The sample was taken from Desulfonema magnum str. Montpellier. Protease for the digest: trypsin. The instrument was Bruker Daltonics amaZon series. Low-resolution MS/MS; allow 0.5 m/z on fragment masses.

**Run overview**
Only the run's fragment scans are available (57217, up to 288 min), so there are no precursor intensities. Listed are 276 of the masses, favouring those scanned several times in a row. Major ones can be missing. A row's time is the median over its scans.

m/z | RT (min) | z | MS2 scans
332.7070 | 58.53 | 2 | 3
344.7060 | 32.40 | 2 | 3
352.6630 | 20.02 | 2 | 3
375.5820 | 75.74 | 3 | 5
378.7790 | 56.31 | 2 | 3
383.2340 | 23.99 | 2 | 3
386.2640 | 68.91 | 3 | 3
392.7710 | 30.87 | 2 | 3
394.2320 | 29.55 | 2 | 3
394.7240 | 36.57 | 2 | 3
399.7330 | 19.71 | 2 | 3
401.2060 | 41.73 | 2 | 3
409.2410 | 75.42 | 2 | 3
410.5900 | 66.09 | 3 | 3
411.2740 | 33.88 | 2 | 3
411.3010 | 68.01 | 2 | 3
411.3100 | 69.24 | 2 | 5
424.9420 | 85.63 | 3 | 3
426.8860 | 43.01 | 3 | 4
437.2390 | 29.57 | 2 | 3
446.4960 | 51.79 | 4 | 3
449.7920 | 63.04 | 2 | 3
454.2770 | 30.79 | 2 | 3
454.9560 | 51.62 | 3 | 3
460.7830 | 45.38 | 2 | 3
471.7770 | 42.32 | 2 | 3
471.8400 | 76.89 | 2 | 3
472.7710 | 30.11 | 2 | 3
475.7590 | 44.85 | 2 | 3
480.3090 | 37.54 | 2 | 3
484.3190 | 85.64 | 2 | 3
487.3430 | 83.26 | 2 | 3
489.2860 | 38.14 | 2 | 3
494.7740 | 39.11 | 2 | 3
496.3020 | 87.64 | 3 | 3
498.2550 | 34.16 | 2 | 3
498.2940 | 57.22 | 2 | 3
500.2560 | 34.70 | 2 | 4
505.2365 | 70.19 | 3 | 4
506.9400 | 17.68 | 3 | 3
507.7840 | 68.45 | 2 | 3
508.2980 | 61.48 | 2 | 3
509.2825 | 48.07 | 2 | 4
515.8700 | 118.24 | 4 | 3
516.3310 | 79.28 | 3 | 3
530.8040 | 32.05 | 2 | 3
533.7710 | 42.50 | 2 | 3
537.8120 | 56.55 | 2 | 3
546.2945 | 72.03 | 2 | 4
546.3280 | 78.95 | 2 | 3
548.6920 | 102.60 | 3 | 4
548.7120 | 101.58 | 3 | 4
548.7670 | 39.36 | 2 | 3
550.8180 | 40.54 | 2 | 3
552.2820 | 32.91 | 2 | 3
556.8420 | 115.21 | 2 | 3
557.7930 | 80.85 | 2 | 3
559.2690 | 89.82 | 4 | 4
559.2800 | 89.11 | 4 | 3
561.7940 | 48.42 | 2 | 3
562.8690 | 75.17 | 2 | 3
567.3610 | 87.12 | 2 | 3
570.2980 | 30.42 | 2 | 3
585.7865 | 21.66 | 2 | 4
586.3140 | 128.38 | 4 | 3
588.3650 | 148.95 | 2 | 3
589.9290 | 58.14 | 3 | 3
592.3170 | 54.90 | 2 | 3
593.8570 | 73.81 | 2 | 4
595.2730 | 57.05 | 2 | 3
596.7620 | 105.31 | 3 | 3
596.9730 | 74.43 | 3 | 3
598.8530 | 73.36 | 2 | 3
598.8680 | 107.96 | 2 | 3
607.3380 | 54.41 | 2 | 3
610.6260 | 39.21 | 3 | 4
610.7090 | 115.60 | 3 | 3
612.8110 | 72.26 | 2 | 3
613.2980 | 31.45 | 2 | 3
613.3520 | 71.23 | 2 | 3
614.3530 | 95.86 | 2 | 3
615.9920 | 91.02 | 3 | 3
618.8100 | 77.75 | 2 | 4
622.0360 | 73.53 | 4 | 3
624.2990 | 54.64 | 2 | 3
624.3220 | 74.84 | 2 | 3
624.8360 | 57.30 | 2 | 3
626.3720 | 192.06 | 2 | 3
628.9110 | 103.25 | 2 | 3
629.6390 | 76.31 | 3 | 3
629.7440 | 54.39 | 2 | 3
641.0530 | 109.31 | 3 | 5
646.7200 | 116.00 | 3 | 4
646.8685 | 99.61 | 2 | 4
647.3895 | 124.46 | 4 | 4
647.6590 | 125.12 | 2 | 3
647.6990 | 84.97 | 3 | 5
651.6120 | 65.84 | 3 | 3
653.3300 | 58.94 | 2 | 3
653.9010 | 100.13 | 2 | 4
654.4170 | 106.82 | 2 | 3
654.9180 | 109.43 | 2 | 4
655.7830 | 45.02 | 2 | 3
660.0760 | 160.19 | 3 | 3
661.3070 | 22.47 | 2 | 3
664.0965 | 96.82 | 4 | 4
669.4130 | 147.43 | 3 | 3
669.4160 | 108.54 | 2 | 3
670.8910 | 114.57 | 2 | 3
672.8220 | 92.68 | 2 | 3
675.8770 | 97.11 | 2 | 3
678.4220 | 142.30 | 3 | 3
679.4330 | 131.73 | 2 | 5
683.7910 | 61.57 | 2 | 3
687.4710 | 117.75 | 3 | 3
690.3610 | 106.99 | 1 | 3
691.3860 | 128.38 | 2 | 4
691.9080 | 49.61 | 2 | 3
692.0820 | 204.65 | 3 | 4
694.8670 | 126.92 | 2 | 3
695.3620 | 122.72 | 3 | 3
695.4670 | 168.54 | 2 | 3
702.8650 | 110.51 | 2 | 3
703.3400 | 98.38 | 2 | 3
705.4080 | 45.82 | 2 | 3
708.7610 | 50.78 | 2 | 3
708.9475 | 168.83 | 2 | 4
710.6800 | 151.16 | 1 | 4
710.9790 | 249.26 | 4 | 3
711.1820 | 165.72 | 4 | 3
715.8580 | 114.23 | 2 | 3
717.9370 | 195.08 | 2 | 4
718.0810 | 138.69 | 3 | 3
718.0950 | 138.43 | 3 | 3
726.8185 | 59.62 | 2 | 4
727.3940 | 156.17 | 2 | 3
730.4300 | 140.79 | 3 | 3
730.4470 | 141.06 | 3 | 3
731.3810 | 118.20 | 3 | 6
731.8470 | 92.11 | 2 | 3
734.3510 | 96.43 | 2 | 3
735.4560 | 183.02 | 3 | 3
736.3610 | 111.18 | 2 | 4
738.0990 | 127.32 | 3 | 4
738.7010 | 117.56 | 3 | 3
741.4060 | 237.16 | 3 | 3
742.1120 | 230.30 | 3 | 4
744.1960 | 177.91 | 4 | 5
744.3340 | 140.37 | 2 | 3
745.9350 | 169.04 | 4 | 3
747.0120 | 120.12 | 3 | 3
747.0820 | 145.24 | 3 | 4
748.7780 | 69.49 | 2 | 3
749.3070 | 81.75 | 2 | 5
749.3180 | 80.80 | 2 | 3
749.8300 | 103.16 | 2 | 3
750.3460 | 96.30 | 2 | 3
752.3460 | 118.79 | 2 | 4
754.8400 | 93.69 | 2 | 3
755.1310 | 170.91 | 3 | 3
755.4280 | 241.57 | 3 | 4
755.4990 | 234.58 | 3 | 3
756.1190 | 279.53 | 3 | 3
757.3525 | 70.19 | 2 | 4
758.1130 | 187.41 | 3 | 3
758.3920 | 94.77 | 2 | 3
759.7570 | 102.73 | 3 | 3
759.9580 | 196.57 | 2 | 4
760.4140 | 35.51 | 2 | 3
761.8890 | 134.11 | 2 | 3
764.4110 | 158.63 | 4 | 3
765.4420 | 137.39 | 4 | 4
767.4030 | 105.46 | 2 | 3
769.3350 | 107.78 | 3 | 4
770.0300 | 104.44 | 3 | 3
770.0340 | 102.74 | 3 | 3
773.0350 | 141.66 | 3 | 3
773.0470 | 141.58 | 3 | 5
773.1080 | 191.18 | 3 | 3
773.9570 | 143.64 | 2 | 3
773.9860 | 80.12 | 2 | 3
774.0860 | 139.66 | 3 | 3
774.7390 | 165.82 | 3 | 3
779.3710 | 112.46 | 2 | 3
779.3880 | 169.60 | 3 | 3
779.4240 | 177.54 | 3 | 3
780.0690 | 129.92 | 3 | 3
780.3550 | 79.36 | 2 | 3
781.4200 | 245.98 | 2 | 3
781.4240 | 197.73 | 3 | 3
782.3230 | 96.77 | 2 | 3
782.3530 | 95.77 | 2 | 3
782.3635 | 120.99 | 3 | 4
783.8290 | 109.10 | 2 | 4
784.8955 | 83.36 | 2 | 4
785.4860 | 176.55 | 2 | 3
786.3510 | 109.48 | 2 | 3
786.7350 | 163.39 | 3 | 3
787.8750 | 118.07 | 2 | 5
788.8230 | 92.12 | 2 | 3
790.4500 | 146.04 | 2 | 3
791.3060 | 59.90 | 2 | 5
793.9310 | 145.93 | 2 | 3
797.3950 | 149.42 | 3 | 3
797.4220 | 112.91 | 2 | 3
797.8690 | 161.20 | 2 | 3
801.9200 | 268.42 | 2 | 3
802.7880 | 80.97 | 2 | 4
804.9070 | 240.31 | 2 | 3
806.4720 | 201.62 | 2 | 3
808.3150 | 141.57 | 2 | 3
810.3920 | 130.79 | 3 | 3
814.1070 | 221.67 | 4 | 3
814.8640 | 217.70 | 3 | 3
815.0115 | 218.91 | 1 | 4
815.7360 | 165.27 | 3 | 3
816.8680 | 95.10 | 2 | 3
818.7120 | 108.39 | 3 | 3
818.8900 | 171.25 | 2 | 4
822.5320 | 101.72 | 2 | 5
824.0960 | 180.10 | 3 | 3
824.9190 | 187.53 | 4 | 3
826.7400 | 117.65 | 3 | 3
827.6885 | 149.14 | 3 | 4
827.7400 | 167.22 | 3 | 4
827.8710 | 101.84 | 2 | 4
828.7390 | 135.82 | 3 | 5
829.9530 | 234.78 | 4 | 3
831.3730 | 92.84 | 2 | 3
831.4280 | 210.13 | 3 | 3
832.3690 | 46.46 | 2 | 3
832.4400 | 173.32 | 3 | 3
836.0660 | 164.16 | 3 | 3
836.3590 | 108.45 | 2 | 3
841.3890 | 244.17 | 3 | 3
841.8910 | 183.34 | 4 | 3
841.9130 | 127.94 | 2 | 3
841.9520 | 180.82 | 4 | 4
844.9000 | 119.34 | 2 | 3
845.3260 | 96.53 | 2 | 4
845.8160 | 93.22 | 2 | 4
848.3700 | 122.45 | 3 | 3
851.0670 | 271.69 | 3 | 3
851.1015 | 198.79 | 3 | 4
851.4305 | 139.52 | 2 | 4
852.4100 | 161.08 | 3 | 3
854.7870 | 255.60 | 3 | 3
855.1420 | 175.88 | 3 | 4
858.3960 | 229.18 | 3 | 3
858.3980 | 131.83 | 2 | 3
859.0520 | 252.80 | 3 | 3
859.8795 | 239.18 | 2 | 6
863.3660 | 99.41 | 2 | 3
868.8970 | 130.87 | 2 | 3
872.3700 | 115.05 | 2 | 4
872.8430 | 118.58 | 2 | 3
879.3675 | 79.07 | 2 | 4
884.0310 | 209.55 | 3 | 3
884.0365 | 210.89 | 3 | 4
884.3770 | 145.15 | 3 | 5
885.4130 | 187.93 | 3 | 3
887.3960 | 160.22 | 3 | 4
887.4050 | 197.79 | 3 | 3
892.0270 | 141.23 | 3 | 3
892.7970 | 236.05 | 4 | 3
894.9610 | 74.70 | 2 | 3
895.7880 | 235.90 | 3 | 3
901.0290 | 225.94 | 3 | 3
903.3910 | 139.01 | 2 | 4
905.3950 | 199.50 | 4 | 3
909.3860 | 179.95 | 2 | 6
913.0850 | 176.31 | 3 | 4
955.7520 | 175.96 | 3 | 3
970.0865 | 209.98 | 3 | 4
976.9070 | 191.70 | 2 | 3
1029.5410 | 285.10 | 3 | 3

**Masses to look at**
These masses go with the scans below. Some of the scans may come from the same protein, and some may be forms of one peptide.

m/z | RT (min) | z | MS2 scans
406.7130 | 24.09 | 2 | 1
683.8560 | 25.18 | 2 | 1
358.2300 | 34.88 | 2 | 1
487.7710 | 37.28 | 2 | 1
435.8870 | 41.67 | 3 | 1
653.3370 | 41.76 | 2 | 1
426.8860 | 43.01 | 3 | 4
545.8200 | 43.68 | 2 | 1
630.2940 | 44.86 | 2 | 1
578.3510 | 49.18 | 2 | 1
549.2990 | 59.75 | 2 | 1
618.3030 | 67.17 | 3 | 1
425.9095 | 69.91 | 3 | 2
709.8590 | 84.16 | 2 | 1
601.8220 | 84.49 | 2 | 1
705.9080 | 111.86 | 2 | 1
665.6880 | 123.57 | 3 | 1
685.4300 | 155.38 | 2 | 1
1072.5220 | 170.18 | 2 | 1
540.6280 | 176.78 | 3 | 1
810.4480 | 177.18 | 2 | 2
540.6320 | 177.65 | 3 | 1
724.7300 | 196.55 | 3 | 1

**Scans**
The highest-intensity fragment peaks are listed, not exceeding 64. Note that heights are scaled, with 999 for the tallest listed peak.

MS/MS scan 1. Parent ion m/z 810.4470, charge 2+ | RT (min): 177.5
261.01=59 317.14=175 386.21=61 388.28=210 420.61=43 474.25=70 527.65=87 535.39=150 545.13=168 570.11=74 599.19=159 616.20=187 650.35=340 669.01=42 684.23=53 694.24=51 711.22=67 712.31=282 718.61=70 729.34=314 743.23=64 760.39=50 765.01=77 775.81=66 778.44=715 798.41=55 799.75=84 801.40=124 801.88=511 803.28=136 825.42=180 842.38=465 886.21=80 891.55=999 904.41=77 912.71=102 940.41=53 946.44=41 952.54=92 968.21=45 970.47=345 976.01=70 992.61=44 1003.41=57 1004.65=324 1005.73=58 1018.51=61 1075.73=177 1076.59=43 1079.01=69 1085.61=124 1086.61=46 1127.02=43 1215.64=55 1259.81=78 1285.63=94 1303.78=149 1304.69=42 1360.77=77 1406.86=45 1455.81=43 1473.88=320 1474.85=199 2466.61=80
Fragment annotation: 317.14 y3 | 388.28 y4 | 535.39 y5 | 650.35 y6 | 778.44 y7 | 891.55 y8 | 1004.65 y9 | 1075.73 y10 | 1406.86 y13 | 474.25 b4 | 545.13 b5 | 616.20 b6 | 729.34 b7 | 842.38 b8 | 970.47 b9 | 1085.61 b10 | 1303.78 b12 | 1360.77 b13 | 1473.88 b14 | 760.39 y7-H2O | 1259.81 y12-H2O | 599.19 b6-NH3 | 711.22 b7-H2O | 712.31 b7-NH3 | 825.42 b8-NH3 | 952.54 b9-H2O | 1215.64 b11-NH3 | 1285.63 b12-H2O | 1455.81 b14-H2O | 801.88 p-H2O 2+ | 1005.73 y9 M+1 | 1076.59 y10 M+1 | 1086.61 b10 M+1 | 1304.69 b12 M+1 | 1474.85 b14 M+1
Proposed peptide: VNEMAALLQDFAGLK
Conf.: near certain, 99%

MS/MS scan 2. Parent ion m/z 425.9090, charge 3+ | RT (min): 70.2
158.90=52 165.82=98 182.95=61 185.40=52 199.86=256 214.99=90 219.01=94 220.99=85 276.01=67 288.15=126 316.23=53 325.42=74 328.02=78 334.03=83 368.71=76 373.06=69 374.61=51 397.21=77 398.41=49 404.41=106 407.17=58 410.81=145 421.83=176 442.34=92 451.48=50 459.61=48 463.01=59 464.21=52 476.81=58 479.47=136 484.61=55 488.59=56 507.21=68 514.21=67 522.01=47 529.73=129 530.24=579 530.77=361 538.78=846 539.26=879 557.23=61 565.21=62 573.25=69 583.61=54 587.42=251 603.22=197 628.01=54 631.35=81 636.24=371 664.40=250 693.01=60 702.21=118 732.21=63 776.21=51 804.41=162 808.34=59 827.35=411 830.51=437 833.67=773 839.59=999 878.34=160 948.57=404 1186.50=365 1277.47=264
Fragment annotation: 631.35 y5 | 316.23 y5 2+ | 702.21 y6 | 948.57 y8 | 539.26 y9 2+ | 603.22 y10 2+ | 199.86 b2 | 328.02 b3 | 288.15 b5 2+ | 808.34 b7 | 404.41 b7 2+ | 565.21 b10 2+ | 182.95 b2-NH3
Proposed peptide: AQQVFAYIAHK
Conf.: near certain, 98%

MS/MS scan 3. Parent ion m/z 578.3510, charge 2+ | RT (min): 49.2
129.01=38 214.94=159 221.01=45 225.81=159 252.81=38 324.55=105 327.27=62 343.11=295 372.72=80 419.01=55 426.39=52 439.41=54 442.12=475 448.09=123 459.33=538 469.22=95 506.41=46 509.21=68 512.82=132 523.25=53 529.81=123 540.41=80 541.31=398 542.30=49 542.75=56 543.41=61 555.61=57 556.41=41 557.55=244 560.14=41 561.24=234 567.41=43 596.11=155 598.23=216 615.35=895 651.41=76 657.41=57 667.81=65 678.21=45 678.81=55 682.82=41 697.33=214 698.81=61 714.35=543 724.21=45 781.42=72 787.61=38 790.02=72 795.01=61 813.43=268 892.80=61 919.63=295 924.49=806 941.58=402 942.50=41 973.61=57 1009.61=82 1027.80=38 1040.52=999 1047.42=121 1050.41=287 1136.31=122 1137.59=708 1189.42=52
Fragment annotation: 459.33 y4 | 615.35 y6 | 714.35 y7 | 813.43 y8 | 941.58 y9 | 1040.52 y10 | 214.94 b2 | 343.11 b3 | 442.12 b4 | 541.31 b5 | 598.23 b6 | 697.33 b7 | 1009.61 b10 | 129.01 y1-H2O | 540.41 y5-H2O | 924.49 y9-NH3 | 523.25 b5-H2O | 542.30 b5 M+1 | 942.50 y9 M+1
Proposed peptide: DVQVVGVPSKK
Conf.: near certain, 99%

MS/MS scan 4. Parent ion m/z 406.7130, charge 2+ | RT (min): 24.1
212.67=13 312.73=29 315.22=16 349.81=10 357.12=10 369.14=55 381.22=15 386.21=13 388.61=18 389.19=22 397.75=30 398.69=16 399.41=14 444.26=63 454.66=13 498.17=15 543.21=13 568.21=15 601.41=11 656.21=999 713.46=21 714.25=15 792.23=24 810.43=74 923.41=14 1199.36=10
Fragment annotation: 315.22 y3 | 444.26 y4 | 656.21 y6 | 713.46 y7 | 369.14 b4 | 498.17 b5 | 397.75 p-H2O 2+
Proposed peptide: VGPDEPAK
Conf.: near certain, 98%

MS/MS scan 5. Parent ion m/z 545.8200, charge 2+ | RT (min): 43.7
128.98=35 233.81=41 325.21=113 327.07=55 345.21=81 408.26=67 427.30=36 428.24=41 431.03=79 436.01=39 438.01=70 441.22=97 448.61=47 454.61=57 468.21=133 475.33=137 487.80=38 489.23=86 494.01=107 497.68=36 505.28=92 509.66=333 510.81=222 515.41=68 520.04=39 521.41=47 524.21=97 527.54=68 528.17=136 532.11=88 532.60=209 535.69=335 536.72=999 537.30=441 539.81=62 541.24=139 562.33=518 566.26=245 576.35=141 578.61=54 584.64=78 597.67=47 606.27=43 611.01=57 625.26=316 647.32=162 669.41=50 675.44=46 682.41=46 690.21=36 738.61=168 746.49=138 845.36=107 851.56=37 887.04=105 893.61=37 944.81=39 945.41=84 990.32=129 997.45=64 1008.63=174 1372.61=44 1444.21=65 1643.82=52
Fragment annotation: 489.23 y5 | 576.35 y6 | 647.32 y7 | 515.41 b6 | 128.98 y1-H2O | 327.07 b4-H2O | 345.21 b4 or y3 | 746.49 y8 or b9 | 845.36 b10 or y9 | 536.72 p-H2O 2+
Proposed peptide: TGSVVASGSVVK
Conf.: near certain, 99%

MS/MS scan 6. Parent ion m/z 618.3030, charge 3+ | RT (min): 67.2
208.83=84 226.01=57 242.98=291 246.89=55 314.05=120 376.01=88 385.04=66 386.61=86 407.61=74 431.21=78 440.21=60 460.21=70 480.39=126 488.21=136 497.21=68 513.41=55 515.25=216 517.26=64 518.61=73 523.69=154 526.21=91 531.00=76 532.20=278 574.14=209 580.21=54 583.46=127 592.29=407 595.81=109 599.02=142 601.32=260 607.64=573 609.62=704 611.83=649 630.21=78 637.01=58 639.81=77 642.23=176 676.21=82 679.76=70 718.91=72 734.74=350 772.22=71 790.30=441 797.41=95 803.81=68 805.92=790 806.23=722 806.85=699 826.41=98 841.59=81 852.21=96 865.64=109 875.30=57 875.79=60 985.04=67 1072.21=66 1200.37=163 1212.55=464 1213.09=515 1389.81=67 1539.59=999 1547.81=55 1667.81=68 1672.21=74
Fragment annotation: 376.01 y3 | 790.30 y7 | 592.29 y11 2+ | 734.74 y13 2+ | 1539.59 y14 | 805.92 y15 2+ | 242.98 b2 | 314.05 b3 | 385.04 b4 | 532.20 b10 2+ | 676.21 y6-NH3 | 772.22 y7-H2O | 583.46 y11-H2O 2+ | 226.01 b2-NH3 | 642.23 y12 2+ or a6
Proposed peptide: NQAAWVHANAPDMATQK
Conf.: near certain, 99%

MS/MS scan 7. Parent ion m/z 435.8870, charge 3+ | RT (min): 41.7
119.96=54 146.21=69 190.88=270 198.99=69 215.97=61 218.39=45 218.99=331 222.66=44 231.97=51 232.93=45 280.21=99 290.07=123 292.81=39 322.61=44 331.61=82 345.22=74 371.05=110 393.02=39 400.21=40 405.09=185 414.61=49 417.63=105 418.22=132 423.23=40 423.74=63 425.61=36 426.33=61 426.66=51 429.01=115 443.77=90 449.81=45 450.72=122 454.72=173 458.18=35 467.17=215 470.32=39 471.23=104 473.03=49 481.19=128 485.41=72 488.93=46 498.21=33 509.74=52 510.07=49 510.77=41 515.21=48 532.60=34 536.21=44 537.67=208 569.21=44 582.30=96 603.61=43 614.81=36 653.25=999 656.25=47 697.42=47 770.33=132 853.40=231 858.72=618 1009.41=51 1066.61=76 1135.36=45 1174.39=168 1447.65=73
Fragment annotation: 231.97 y2 | 345.22 y3 | 222.66 y4 2+ | 515.21 y5 | 1174.39 y11 | 290.07 b3 | 481.19 b9 2+ | 426.33 y4-H2O | 498.21 y5-NH3 | 371.05 y7-H2O 2+ or y7-NH3 2+ | 537.67 b10 2+ or y10 2+
Proposed peptide: MTGEEKDAVLGR
Conf.: very likely, 90%

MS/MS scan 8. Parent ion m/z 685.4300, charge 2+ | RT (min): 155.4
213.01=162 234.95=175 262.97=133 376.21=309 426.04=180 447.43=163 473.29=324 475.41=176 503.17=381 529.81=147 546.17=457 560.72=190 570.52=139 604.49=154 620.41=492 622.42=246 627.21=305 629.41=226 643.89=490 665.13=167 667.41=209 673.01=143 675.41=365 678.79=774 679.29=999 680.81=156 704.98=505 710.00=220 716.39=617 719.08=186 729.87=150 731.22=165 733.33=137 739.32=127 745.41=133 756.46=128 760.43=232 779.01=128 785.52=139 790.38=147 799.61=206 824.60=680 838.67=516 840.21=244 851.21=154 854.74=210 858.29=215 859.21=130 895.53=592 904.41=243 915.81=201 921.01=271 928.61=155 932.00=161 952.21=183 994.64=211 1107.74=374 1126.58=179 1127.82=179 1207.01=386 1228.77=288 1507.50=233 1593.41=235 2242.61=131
Fragment annotation: 824.60 y7 | 895.53 y8 | 994.64 y9 | 1107.74 y10 | 1207.01 y11 | 262.97 b2 | 376.21 b3 | 475.41 b4 | 546.17 b5 | 756.46 b7 | 1126.58 b10 | 447.43 a4
Proposed peptide: YVLVAPIWAIPK
Conf.: near certain, 99%

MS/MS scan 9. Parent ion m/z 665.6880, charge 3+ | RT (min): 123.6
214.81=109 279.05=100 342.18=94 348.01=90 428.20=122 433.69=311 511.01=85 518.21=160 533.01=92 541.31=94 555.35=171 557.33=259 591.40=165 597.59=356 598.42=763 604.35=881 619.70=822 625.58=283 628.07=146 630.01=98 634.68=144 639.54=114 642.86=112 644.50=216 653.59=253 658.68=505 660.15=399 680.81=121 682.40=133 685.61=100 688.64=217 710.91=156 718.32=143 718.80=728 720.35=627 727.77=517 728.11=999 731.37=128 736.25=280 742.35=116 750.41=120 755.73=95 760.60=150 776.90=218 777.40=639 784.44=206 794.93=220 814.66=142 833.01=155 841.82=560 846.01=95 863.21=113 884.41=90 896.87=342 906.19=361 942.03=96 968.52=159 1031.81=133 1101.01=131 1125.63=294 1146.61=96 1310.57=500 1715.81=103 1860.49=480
Fragment annotation: 557.33 y5 | 433.69 y8 2+ | 728.11 y13 2+ | 784.44 y14 2+ | 841.82 y15 2+ | 906.19 y16 2+ | 604.35 y16 3+ | 428.20 b4 | 214.81 b4 2+ | 541.31 b5 | 720.35 b13 2+ | 342.18 y3-NH3 | 833.01 y15-H2O 2+ | 710.91 b13-H2O 2+ | 628.07 y17 3+ or y6
Proposed peptide: IAQDLDVNIFHTAPTAIR
Conf.: very likely, 90%

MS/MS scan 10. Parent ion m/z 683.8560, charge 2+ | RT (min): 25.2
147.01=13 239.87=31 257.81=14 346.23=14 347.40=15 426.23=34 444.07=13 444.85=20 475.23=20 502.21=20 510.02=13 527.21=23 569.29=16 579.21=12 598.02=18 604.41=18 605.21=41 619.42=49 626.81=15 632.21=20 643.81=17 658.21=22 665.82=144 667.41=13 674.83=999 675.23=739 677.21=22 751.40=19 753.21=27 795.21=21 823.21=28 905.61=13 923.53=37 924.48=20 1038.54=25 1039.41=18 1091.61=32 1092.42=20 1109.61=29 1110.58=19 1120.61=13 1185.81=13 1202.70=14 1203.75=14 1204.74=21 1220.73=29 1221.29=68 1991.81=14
Fragment annotation: 346.23 y3 | 475.23 y4 | 604.41 y5 | 923.53 y8 | 1038.54 y9 | 1109.61 y10 | 619.42 y11 2+ | 1091.61 y10-H2O | 426.23 b4-H2O | 527.21 b5-H2O | 674.83 p-H2O 2+ | 924.48 y8 M+1 | 1039.41 y9 M+1 | 1110.58 y10 M+1
Proposed peptide: EKADTAFEEAKK
Conf.: near certain, 99%

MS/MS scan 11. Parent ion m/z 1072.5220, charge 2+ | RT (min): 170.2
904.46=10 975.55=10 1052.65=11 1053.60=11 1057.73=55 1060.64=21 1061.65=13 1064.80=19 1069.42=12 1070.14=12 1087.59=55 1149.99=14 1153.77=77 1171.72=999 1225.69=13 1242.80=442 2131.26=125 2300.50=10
Fragment annotation: 1057.73 y9 | 1171.72 y10 | 1242.80 y11 | 1087.59 b11 | 1153.77 y10-H2O | 1225.69 y11-NH3
Proposed peptide: ADVGDVMTLANPEIVEEITK
Conf.: toss-up, 60%

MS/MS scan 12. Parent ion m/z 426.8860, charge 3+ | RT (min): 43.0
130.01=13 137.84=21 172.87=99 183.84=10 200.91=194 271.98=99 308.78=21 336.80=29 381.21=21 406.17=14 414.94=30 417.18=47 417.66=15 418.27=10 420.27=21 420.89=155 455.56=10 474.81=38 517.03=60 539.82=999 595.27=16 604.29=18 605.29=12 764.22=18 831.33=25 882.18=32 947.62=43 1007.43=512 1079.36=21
Fragment annotation: 517.03 y4 | 1007.43 y8 | 539.82 y9 2+ | 200.91 b2 | 271.98 b3 | 172.87 a2 | 420.89 p-H2O 3+
Proposed peptide: AEAPYDDIKEK
Conf.: near certain, 98%

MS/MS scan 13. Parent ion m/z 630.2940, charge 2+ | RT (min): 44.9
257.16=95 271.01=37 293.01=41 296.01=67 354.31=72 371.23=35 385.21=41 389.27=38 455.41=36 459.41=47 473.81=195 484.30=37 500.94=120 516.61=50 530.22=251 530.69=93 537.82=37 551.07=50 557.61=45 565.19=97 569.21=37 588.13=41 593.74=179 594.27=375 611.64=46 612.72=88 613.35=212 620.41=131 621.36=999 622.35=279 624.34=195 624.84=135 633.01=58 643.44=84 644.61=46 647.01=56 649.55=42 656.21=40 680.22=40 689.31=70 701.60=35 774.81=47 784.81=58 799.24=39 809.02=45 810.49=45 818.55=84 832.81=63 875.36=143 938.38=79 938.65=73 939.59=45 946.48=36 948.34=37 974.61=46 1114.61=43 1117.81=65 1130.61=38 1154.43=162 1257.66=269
Fragment annotation: 588.13 y4 | 689.31 y5 | 818.55 y6 | 875.36 y7 | 946.48 y8 | 473.81 y8 2+ | 530.22 y9 2+ | 1130.61 y10 | 385.21 b4 | 938.38 b9 | 621.36 p-H2O 2+
Proposed peptide: EAIAGETHEFR
Conf.: near certain, 99%

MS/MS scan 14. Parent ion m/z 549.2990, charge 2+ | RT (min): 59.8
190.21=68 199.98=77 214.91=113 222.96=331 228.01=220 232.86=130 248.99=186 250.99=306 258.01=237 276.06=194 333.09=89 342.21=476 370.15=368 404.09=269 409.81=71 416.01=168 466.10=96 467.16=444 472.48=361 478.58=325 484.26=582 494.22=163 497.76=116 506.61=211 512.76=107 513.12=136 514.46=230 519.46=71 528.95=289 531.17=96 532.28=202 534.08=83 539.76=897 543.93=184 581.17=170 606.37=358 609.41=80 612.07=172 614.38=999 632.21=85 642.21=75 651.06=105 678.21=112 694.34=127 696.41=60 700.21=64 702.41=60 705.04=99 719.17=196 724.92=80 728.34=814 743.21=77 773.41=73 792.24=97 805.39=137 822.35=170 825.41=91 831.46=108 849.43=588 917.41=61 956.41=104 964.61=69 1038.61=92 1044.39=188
Fragment annotation: 276.06 y2 | 404.09 y3 | 614.38 y5 | 728.34 y6 | 478.58 y8 2+ | 370.15 b4 | 484.26 b5 | 581.17 b6 | 694.34 b7 | 822.35 b8 | 258.01 y2-H2O | 466.10 b5-H2O | 467.16 b5-NH3 | 805.39 b8-NH3 | 342.21 a4
Proposed peptide: AANLNPLQEK
Conf.: near certain, 99%

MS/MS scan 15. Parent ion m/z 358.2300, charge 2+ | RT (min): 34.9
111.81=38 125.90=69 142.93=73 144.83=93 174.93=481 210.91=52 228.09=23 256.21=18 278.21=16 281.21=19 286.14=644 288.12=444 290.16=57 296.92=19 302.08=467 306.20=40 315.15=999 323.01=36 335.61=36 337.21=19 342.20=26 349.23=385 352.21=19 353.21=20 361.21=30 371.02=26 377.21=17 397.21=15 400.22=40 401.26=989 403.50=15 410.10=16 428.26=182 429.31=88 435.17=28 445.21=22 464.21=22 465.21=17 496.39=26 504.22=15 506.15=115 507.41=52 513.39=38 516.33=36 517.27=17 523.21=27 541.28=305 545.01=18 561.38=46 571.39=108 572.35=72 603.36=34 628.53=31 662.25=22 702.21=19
Fragment annotation: 174.93 y1 | 288.12 y2 | 401.26 y3 | 571.39 y5 | 286.14 y5 2+ | 144.83 b2 | 315.15 b4 | 428.26 b5 | 541.28 b6 | 523.21 b6-H2O | 400.22 a5 | 349.23 p-H2O 2+
Proposed peptide: SGIGIIR
Conf.: very likely, 95%

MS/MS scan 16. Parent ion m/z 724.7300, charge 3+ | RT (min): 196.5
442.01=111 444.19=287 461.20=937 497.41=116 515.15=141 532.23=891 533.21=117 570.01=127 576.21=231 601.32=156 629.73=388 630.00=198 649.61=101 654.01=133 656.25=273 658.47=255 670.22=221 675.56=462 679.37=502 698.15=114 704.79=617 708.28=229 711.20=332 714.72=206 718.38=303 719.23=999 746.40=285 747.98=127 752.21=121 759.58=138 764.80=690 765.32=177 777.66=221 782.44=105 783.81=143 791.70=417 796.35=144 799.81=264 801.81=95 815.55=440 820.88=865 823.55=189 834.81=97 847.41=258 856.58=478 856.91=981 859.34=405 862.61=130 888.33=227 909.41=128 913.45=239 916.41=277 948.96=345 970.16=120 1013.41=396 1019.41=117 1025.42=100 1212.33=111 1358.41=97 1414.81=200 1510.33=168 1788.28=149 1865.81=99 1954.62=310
Fragment annotation: 461.20 y4 | 532.23 y5 | 815.55 y8 | 862.61 y17 2+ | 948.96 y19 2+ | 746.40 b7 | 859.34 b8 | 629.73 b12 2+ | 679.37 b13 2+ | 1414.81 b14 | 708.28 b14 2+ | 764.80 b15 2+ | 820.88 b16 2+ | 856.91 b17 2+ | 913.45 b18 2+ | 444.19 y4-NH3 | 515.15 y5-NH3 | 847.41 b17-H2O 2+ | 533.21 y5 M+1
Proposed peptide: FEGDPAEITAQVVGLLANEAK
Conf.: near certain, 99%

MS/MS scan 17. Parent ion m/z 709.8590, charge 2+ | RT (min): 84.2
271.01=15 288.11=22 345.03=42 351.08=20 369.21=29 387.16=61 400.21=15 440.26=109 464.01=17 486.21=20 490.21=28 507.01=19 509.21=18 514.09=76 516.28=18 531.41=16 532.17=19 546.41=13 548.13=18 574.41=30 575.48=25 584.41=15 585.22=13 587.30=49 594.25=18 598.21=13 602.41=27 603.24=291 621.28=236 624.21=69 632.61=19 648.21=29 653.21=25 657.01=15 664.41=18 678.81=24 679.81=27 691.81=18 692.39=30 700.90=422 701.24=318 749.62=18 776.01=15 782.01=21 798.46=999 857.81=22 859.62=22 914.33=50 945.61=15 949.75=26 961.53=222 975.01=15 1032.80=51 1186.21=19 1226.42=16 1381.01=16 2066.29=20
Fragment annotation: 288.11 y2 | 516.28 y4 | 587.30 y5 | 798.46 y7 | 961.53 y8 | 574.41 y10 2+ | 653.21 y12 2+ | 621.28 b6 | 440.26 b5-H2O | 603.24 b6-H2O | 700.90 p-H2O 2+
Proposed peptide: IGTDAYPNAEVIR
Conf.: near certain, 99%

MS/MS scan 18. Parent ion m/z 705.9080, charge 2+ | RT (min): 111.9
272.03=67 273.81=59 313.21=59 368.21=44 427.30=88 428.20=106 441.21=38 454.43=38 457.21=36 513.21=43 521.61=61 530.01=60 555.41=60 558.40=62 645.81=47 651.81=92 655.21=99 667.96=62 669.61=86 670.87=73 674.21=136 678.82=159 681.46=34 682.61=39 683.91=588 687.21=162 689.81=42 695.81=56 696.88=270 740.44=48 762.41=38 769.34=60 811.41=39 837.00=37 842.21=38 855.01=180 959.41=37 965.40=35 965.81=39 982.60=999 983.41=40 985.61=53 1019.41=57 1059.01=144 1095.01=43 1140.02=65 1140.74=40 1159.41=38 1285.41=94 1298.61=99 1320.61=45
Fragment annotation: 272.03 y2 | 428.20 y3 | 740.44 y7 | 427.30 y8 2+ | 982.60 y9 | 655.21 y12 2+ | 558.40 b5 | 696.88 p-H2O 2+
Proposed peptide: TIVDEIGAIARPR
Conf.: near certain, 99%

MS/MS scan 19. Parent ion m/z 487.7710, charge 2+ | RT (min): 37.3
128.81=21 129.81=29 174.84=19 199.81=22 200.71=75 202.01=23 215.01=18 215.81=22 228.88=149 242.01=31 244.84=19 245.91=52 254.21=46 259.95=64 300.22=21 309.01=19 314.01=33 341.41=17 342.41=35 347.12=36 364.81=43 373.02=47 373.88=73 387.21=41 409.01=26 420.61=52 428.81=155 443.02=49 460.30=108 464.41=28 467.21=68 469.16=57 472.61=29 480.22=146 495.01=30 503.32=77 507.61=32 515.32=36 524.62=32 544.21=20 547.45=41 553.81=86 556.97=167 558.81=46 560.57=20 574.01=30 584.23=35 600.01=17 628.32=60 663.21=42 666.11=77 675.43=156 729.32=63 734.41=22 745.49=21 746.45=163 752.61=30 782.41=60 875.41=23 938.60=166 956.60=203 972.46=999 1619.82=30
Fragment annotation: 347.12 y3 | 460.30 y4 | 675.43 y6 | 746.45 y7 | 373.88 y7 2+ | 875.41 y8 | 300.22 b3 | 387.21 b4 | 515.32 b5 | 628.32 b6 | 729.32 b7 | 782.41 b8-H2O
Proposed peptide: VEASQITAR
Conf.: near certain, 99%

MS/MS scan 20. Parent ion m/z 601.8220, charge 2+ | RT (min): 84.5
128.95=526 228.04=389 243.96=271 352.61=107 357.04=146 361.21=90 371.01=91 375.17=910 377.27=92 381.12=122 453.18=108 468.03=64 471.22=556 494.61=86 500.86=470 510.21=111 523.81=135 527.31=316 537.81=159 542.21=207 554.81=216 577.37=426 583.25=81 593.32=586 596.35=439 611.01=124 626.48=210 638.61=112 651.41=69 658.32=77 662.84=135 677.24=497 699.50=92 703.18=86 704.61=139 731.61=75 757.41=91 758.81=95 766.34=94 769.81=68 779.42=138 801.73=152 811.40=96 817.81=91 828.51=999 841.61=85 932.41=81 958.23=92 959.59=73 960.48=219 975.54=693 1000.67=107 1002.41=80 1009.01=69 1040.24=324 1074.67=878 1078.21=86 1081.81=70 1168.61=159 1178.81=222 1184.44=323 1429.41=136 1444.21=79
Fragment annotation: 243.96 y2 | 375.17 y3 | 577.37 y5 | 975.54 y8 | 1074.67 y9 | 537.81 y9 2+ | 228.04 b2 | 527.31 b4 | 626.48 b5 | 828.51 b7 | 959.59 b8 | 128.95 y1-H2O | 658.32 y6-H2O | 510.21 b4-NH3 | 811.40 b7-NH3 | 593.32 p-H2O 2+
Proposed peptide: KVWLVSDMPK
Conf.: near certain, 99%

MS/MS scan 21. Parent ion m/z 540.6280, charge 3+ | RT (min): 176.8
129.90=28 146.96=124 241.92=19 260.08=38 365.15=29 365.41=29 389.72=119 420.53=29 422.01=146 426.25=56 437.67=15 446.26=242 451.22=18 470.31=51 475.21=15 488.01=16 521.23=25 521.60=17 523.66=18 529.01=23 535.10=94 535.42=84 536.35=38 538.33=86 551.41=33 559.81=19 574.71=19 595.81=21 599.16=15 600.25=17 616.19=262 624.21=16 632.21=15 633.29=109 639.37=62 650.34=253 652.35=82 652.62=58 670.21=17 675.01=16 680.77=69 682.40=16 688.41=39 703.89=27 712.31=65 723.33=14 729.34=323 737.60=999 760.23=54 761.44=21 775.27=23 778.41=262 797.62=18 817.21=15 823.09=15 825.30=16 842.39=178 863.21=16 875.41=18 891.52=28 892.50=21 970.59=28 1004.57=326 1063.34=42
Same neutral mass as scan 1, at another charge. Recurring here: that scan's b7, b8, b9, y5, y6, y7, y8 and y9.
Fragment annotation: 146.96 y1 | 260.08 y2 | 535.42 y5 | 650.34 y6 | 778.41 y7 | 389.72 y7 2+ | 891.52 y8 | 446.26 y8 2+ | 1004.57 y9 | 538.33 y10 2+ | 639.37 y12 2+ | 703.89 y13 2+ | 616.19 b6 | 729.34 b7 | 365.41 b7 2+ | 842.39 b8 | 422.01 b8 2+ | 970.59 b9 | 652.35 b12 2+ | 680.77 b13 2+ | 737.60 b14 2+ | 633.29 y6-NH3 | 712.31 b7-NH3 | 536.35 y5 M+1
Proposed peptide: VNEMAALLQDFAGLK
Conf.: near certain, 99%

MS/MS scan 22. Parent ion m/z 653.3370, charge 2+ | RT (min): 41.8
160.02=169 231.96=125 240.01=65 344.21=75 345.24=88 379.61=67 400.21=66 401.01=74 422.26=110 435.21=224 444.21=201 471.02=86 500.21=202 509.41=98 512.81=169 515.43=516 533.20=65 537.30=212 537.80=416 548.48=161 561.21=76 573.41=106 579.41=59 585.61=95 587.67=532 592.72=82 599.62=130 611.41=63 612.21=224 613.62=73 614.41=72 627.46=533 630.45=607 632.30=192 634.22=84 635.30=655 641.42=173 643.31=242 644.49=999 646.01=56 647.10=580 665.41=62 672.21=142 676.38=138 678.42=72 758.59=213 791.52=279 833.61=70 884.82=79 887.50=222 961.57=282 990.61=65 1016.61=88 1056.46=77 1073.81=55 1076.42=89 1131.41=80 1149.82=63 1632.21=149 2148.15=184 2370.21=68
The same neutral mass as scan 7, at another charge and at about the same time. The peaks in common include scan 7's y2, y3 and y5.
Fragment annotation: 231.96 y2 | 345.24 y3 | 515.43 y5 | 630.45 y6 | 758.59 y7 | 887.50 y8 | 1016.61 y9 | 1073.81 y10 | 537.30 y10 2+ | 587.67 y11 2+ | 548.48 b5 | 676.38 b6 | 791.52 b7 | 961.57 b9 | 1131.41 b11 | 613.62 y6-NH3 | 401.01 b4-H2O | 444.21 y4 or y8 2+ | 644.49 p-H2O 2+
Proposed peptide: MTGEEKDAVLGR
Conf.: near certain, 99%

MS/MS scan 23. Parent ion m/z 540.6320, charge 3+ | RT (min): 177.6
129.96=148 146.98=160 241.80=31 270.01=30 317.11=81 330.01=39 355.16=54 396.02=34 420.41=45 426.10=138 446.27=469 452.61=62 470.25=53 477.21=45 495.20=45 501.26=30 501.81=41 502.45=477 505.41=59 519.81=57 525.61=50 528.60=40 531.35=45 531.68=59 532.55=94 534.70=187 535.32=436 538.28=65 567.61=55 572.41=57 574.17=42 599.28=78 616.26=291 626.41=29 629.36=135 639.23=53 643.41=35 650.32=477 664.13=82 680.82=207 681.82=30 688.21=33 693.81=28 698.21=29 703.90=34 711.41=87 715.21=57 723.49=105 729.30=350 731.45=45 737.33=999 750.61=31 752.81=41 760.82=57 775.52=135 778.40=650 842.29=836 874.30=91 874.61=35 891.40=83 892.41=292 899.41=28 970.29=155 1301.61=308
Same neutral mass as scan 1, in a different charge state and at about the same time. Recurring here: scan 1's b6, b7, b8, y3, y5, y6, y7 and y8.
Fragment annotation: 146.98 y1 | 317.11 y3 | 535.32 y5 | 650.32 y6 | 778.40 y7 | 891.40 y8 | 446.27 y8 2+ | 502.45 y9 2+ | 538.28 y10 2+ | 639.23 y12 2+ | 703.90 y13 2+ | 760.82 y14 2+ | 616.26 b6 | 729.30 b7 | 842.29 b8 | 680.82 b13 2+ | 737.33 b14 2+ | 129.96 y1-NH3 | 599.28 b6-NH3 | 643.41 b12-H2O 2+
Proposed peptide: VNEMAALLQDFAGLK
Conf.: near certain, 99%

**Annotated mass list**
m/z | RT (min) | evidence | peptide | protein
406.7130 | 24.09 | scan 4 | VGPDEPAK | acsA1
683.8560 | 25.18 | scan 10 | EKADTAFEEAKK | acsA1
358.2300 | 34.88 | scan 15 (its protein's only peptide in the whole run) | SGIGIIR | CGGC domain-containing protein (A0A975BV46) (rests on one peptide)
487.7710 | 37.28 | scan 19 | VEASQITAR | dfx
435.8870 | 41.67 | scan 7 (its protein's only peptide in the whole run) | MTGEEKDAVLGR | hbd2 (rests on one peptide)
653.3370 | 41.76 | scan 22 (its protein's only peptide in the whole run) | MTGEEKDAVLGR | hbd2 (rests on one peptide)
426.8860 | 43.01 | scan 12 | AEAPYDDIKEK | dsrA
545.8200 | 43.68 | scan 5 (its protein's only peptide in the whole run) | TGSVVASGSVVK | Carbonic anhydrase family protein (A0A975BMJ6) (rests on one peptide)
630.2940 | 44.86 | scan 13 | EAIAGETHEFR | Rubrerythrin domain-containing protein (A0A975GKX8)
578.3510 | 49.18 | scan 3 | DVQVVGVPSKK | AMP binding domains-containing protein (A0A975GNE0)
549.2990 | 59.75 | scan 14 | AANLNPLQEK | 4Fe-4S dicluster domain-containing protein (A0A975GP77)
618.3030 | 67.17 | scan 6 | NQAAWVHANAPDMATQK | 4Fe-4S dicluster domain-containing protein (A0A975GP77)
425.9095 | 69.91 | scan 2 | AQQVFAYIAHK | Electron transfer flavoprotein (A0A975BGC6)
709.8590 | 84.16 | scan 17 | IGTDAYPNAEVIR | Electron transfer flavoprotein (A0A975BGC6)
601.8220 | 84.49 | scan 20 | KVWLVSDMPK | acsA1
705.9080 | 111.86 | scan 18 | TIVDEIGAIARPR | acsA1
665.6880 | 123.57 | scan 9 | IAQDLDVNIFHTAPTAIR | acsA1
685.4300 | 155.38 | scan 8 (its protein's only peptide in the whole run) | YVLVAPIWAIPK | atoB (rests on one peptide)
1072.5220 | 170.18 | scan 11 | ADVGDVMTLANPEIVEEITK (uncertain) | acsA1, if the peptide is right
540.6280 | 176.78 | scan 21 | VNEMAALLQDFAGLK | acsA1
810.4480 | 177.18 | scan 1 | VNEMAALLQDFAGLK | acsA1
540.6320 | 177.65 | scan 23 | VNEMAALLQDFAGLK | acsA1
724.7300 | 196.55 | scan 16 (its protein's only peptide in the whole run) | FEGDPAEITAQVVGLLANEAK | BamO (rests on one peptide)

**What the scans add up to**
- Scans 1, 4, 9, 10, 18, 20, 21 and 23: 6 peptides of Acetate--CoA ligase (acsA1, A0A975BJM0). These scans cover residues 130-144, 214-225, 366-383, 388-395 and 614-636 of its 677 residues. Scan 11 may belong here too.
- Scans 2 and 17: 2 peptides of Electron transfer flavoprotein (dnm_006980, A0A975BGC6). These scans cover residues 2-12 and 60-72 of its 319 residues.
- Scans 6 and 14: 2 peptides of 4Fe-4S dicluster domain-containing protein (dnm_036620, A0A975GP77). These scans cover residues 497-513 and 525-534 of its 953 residues.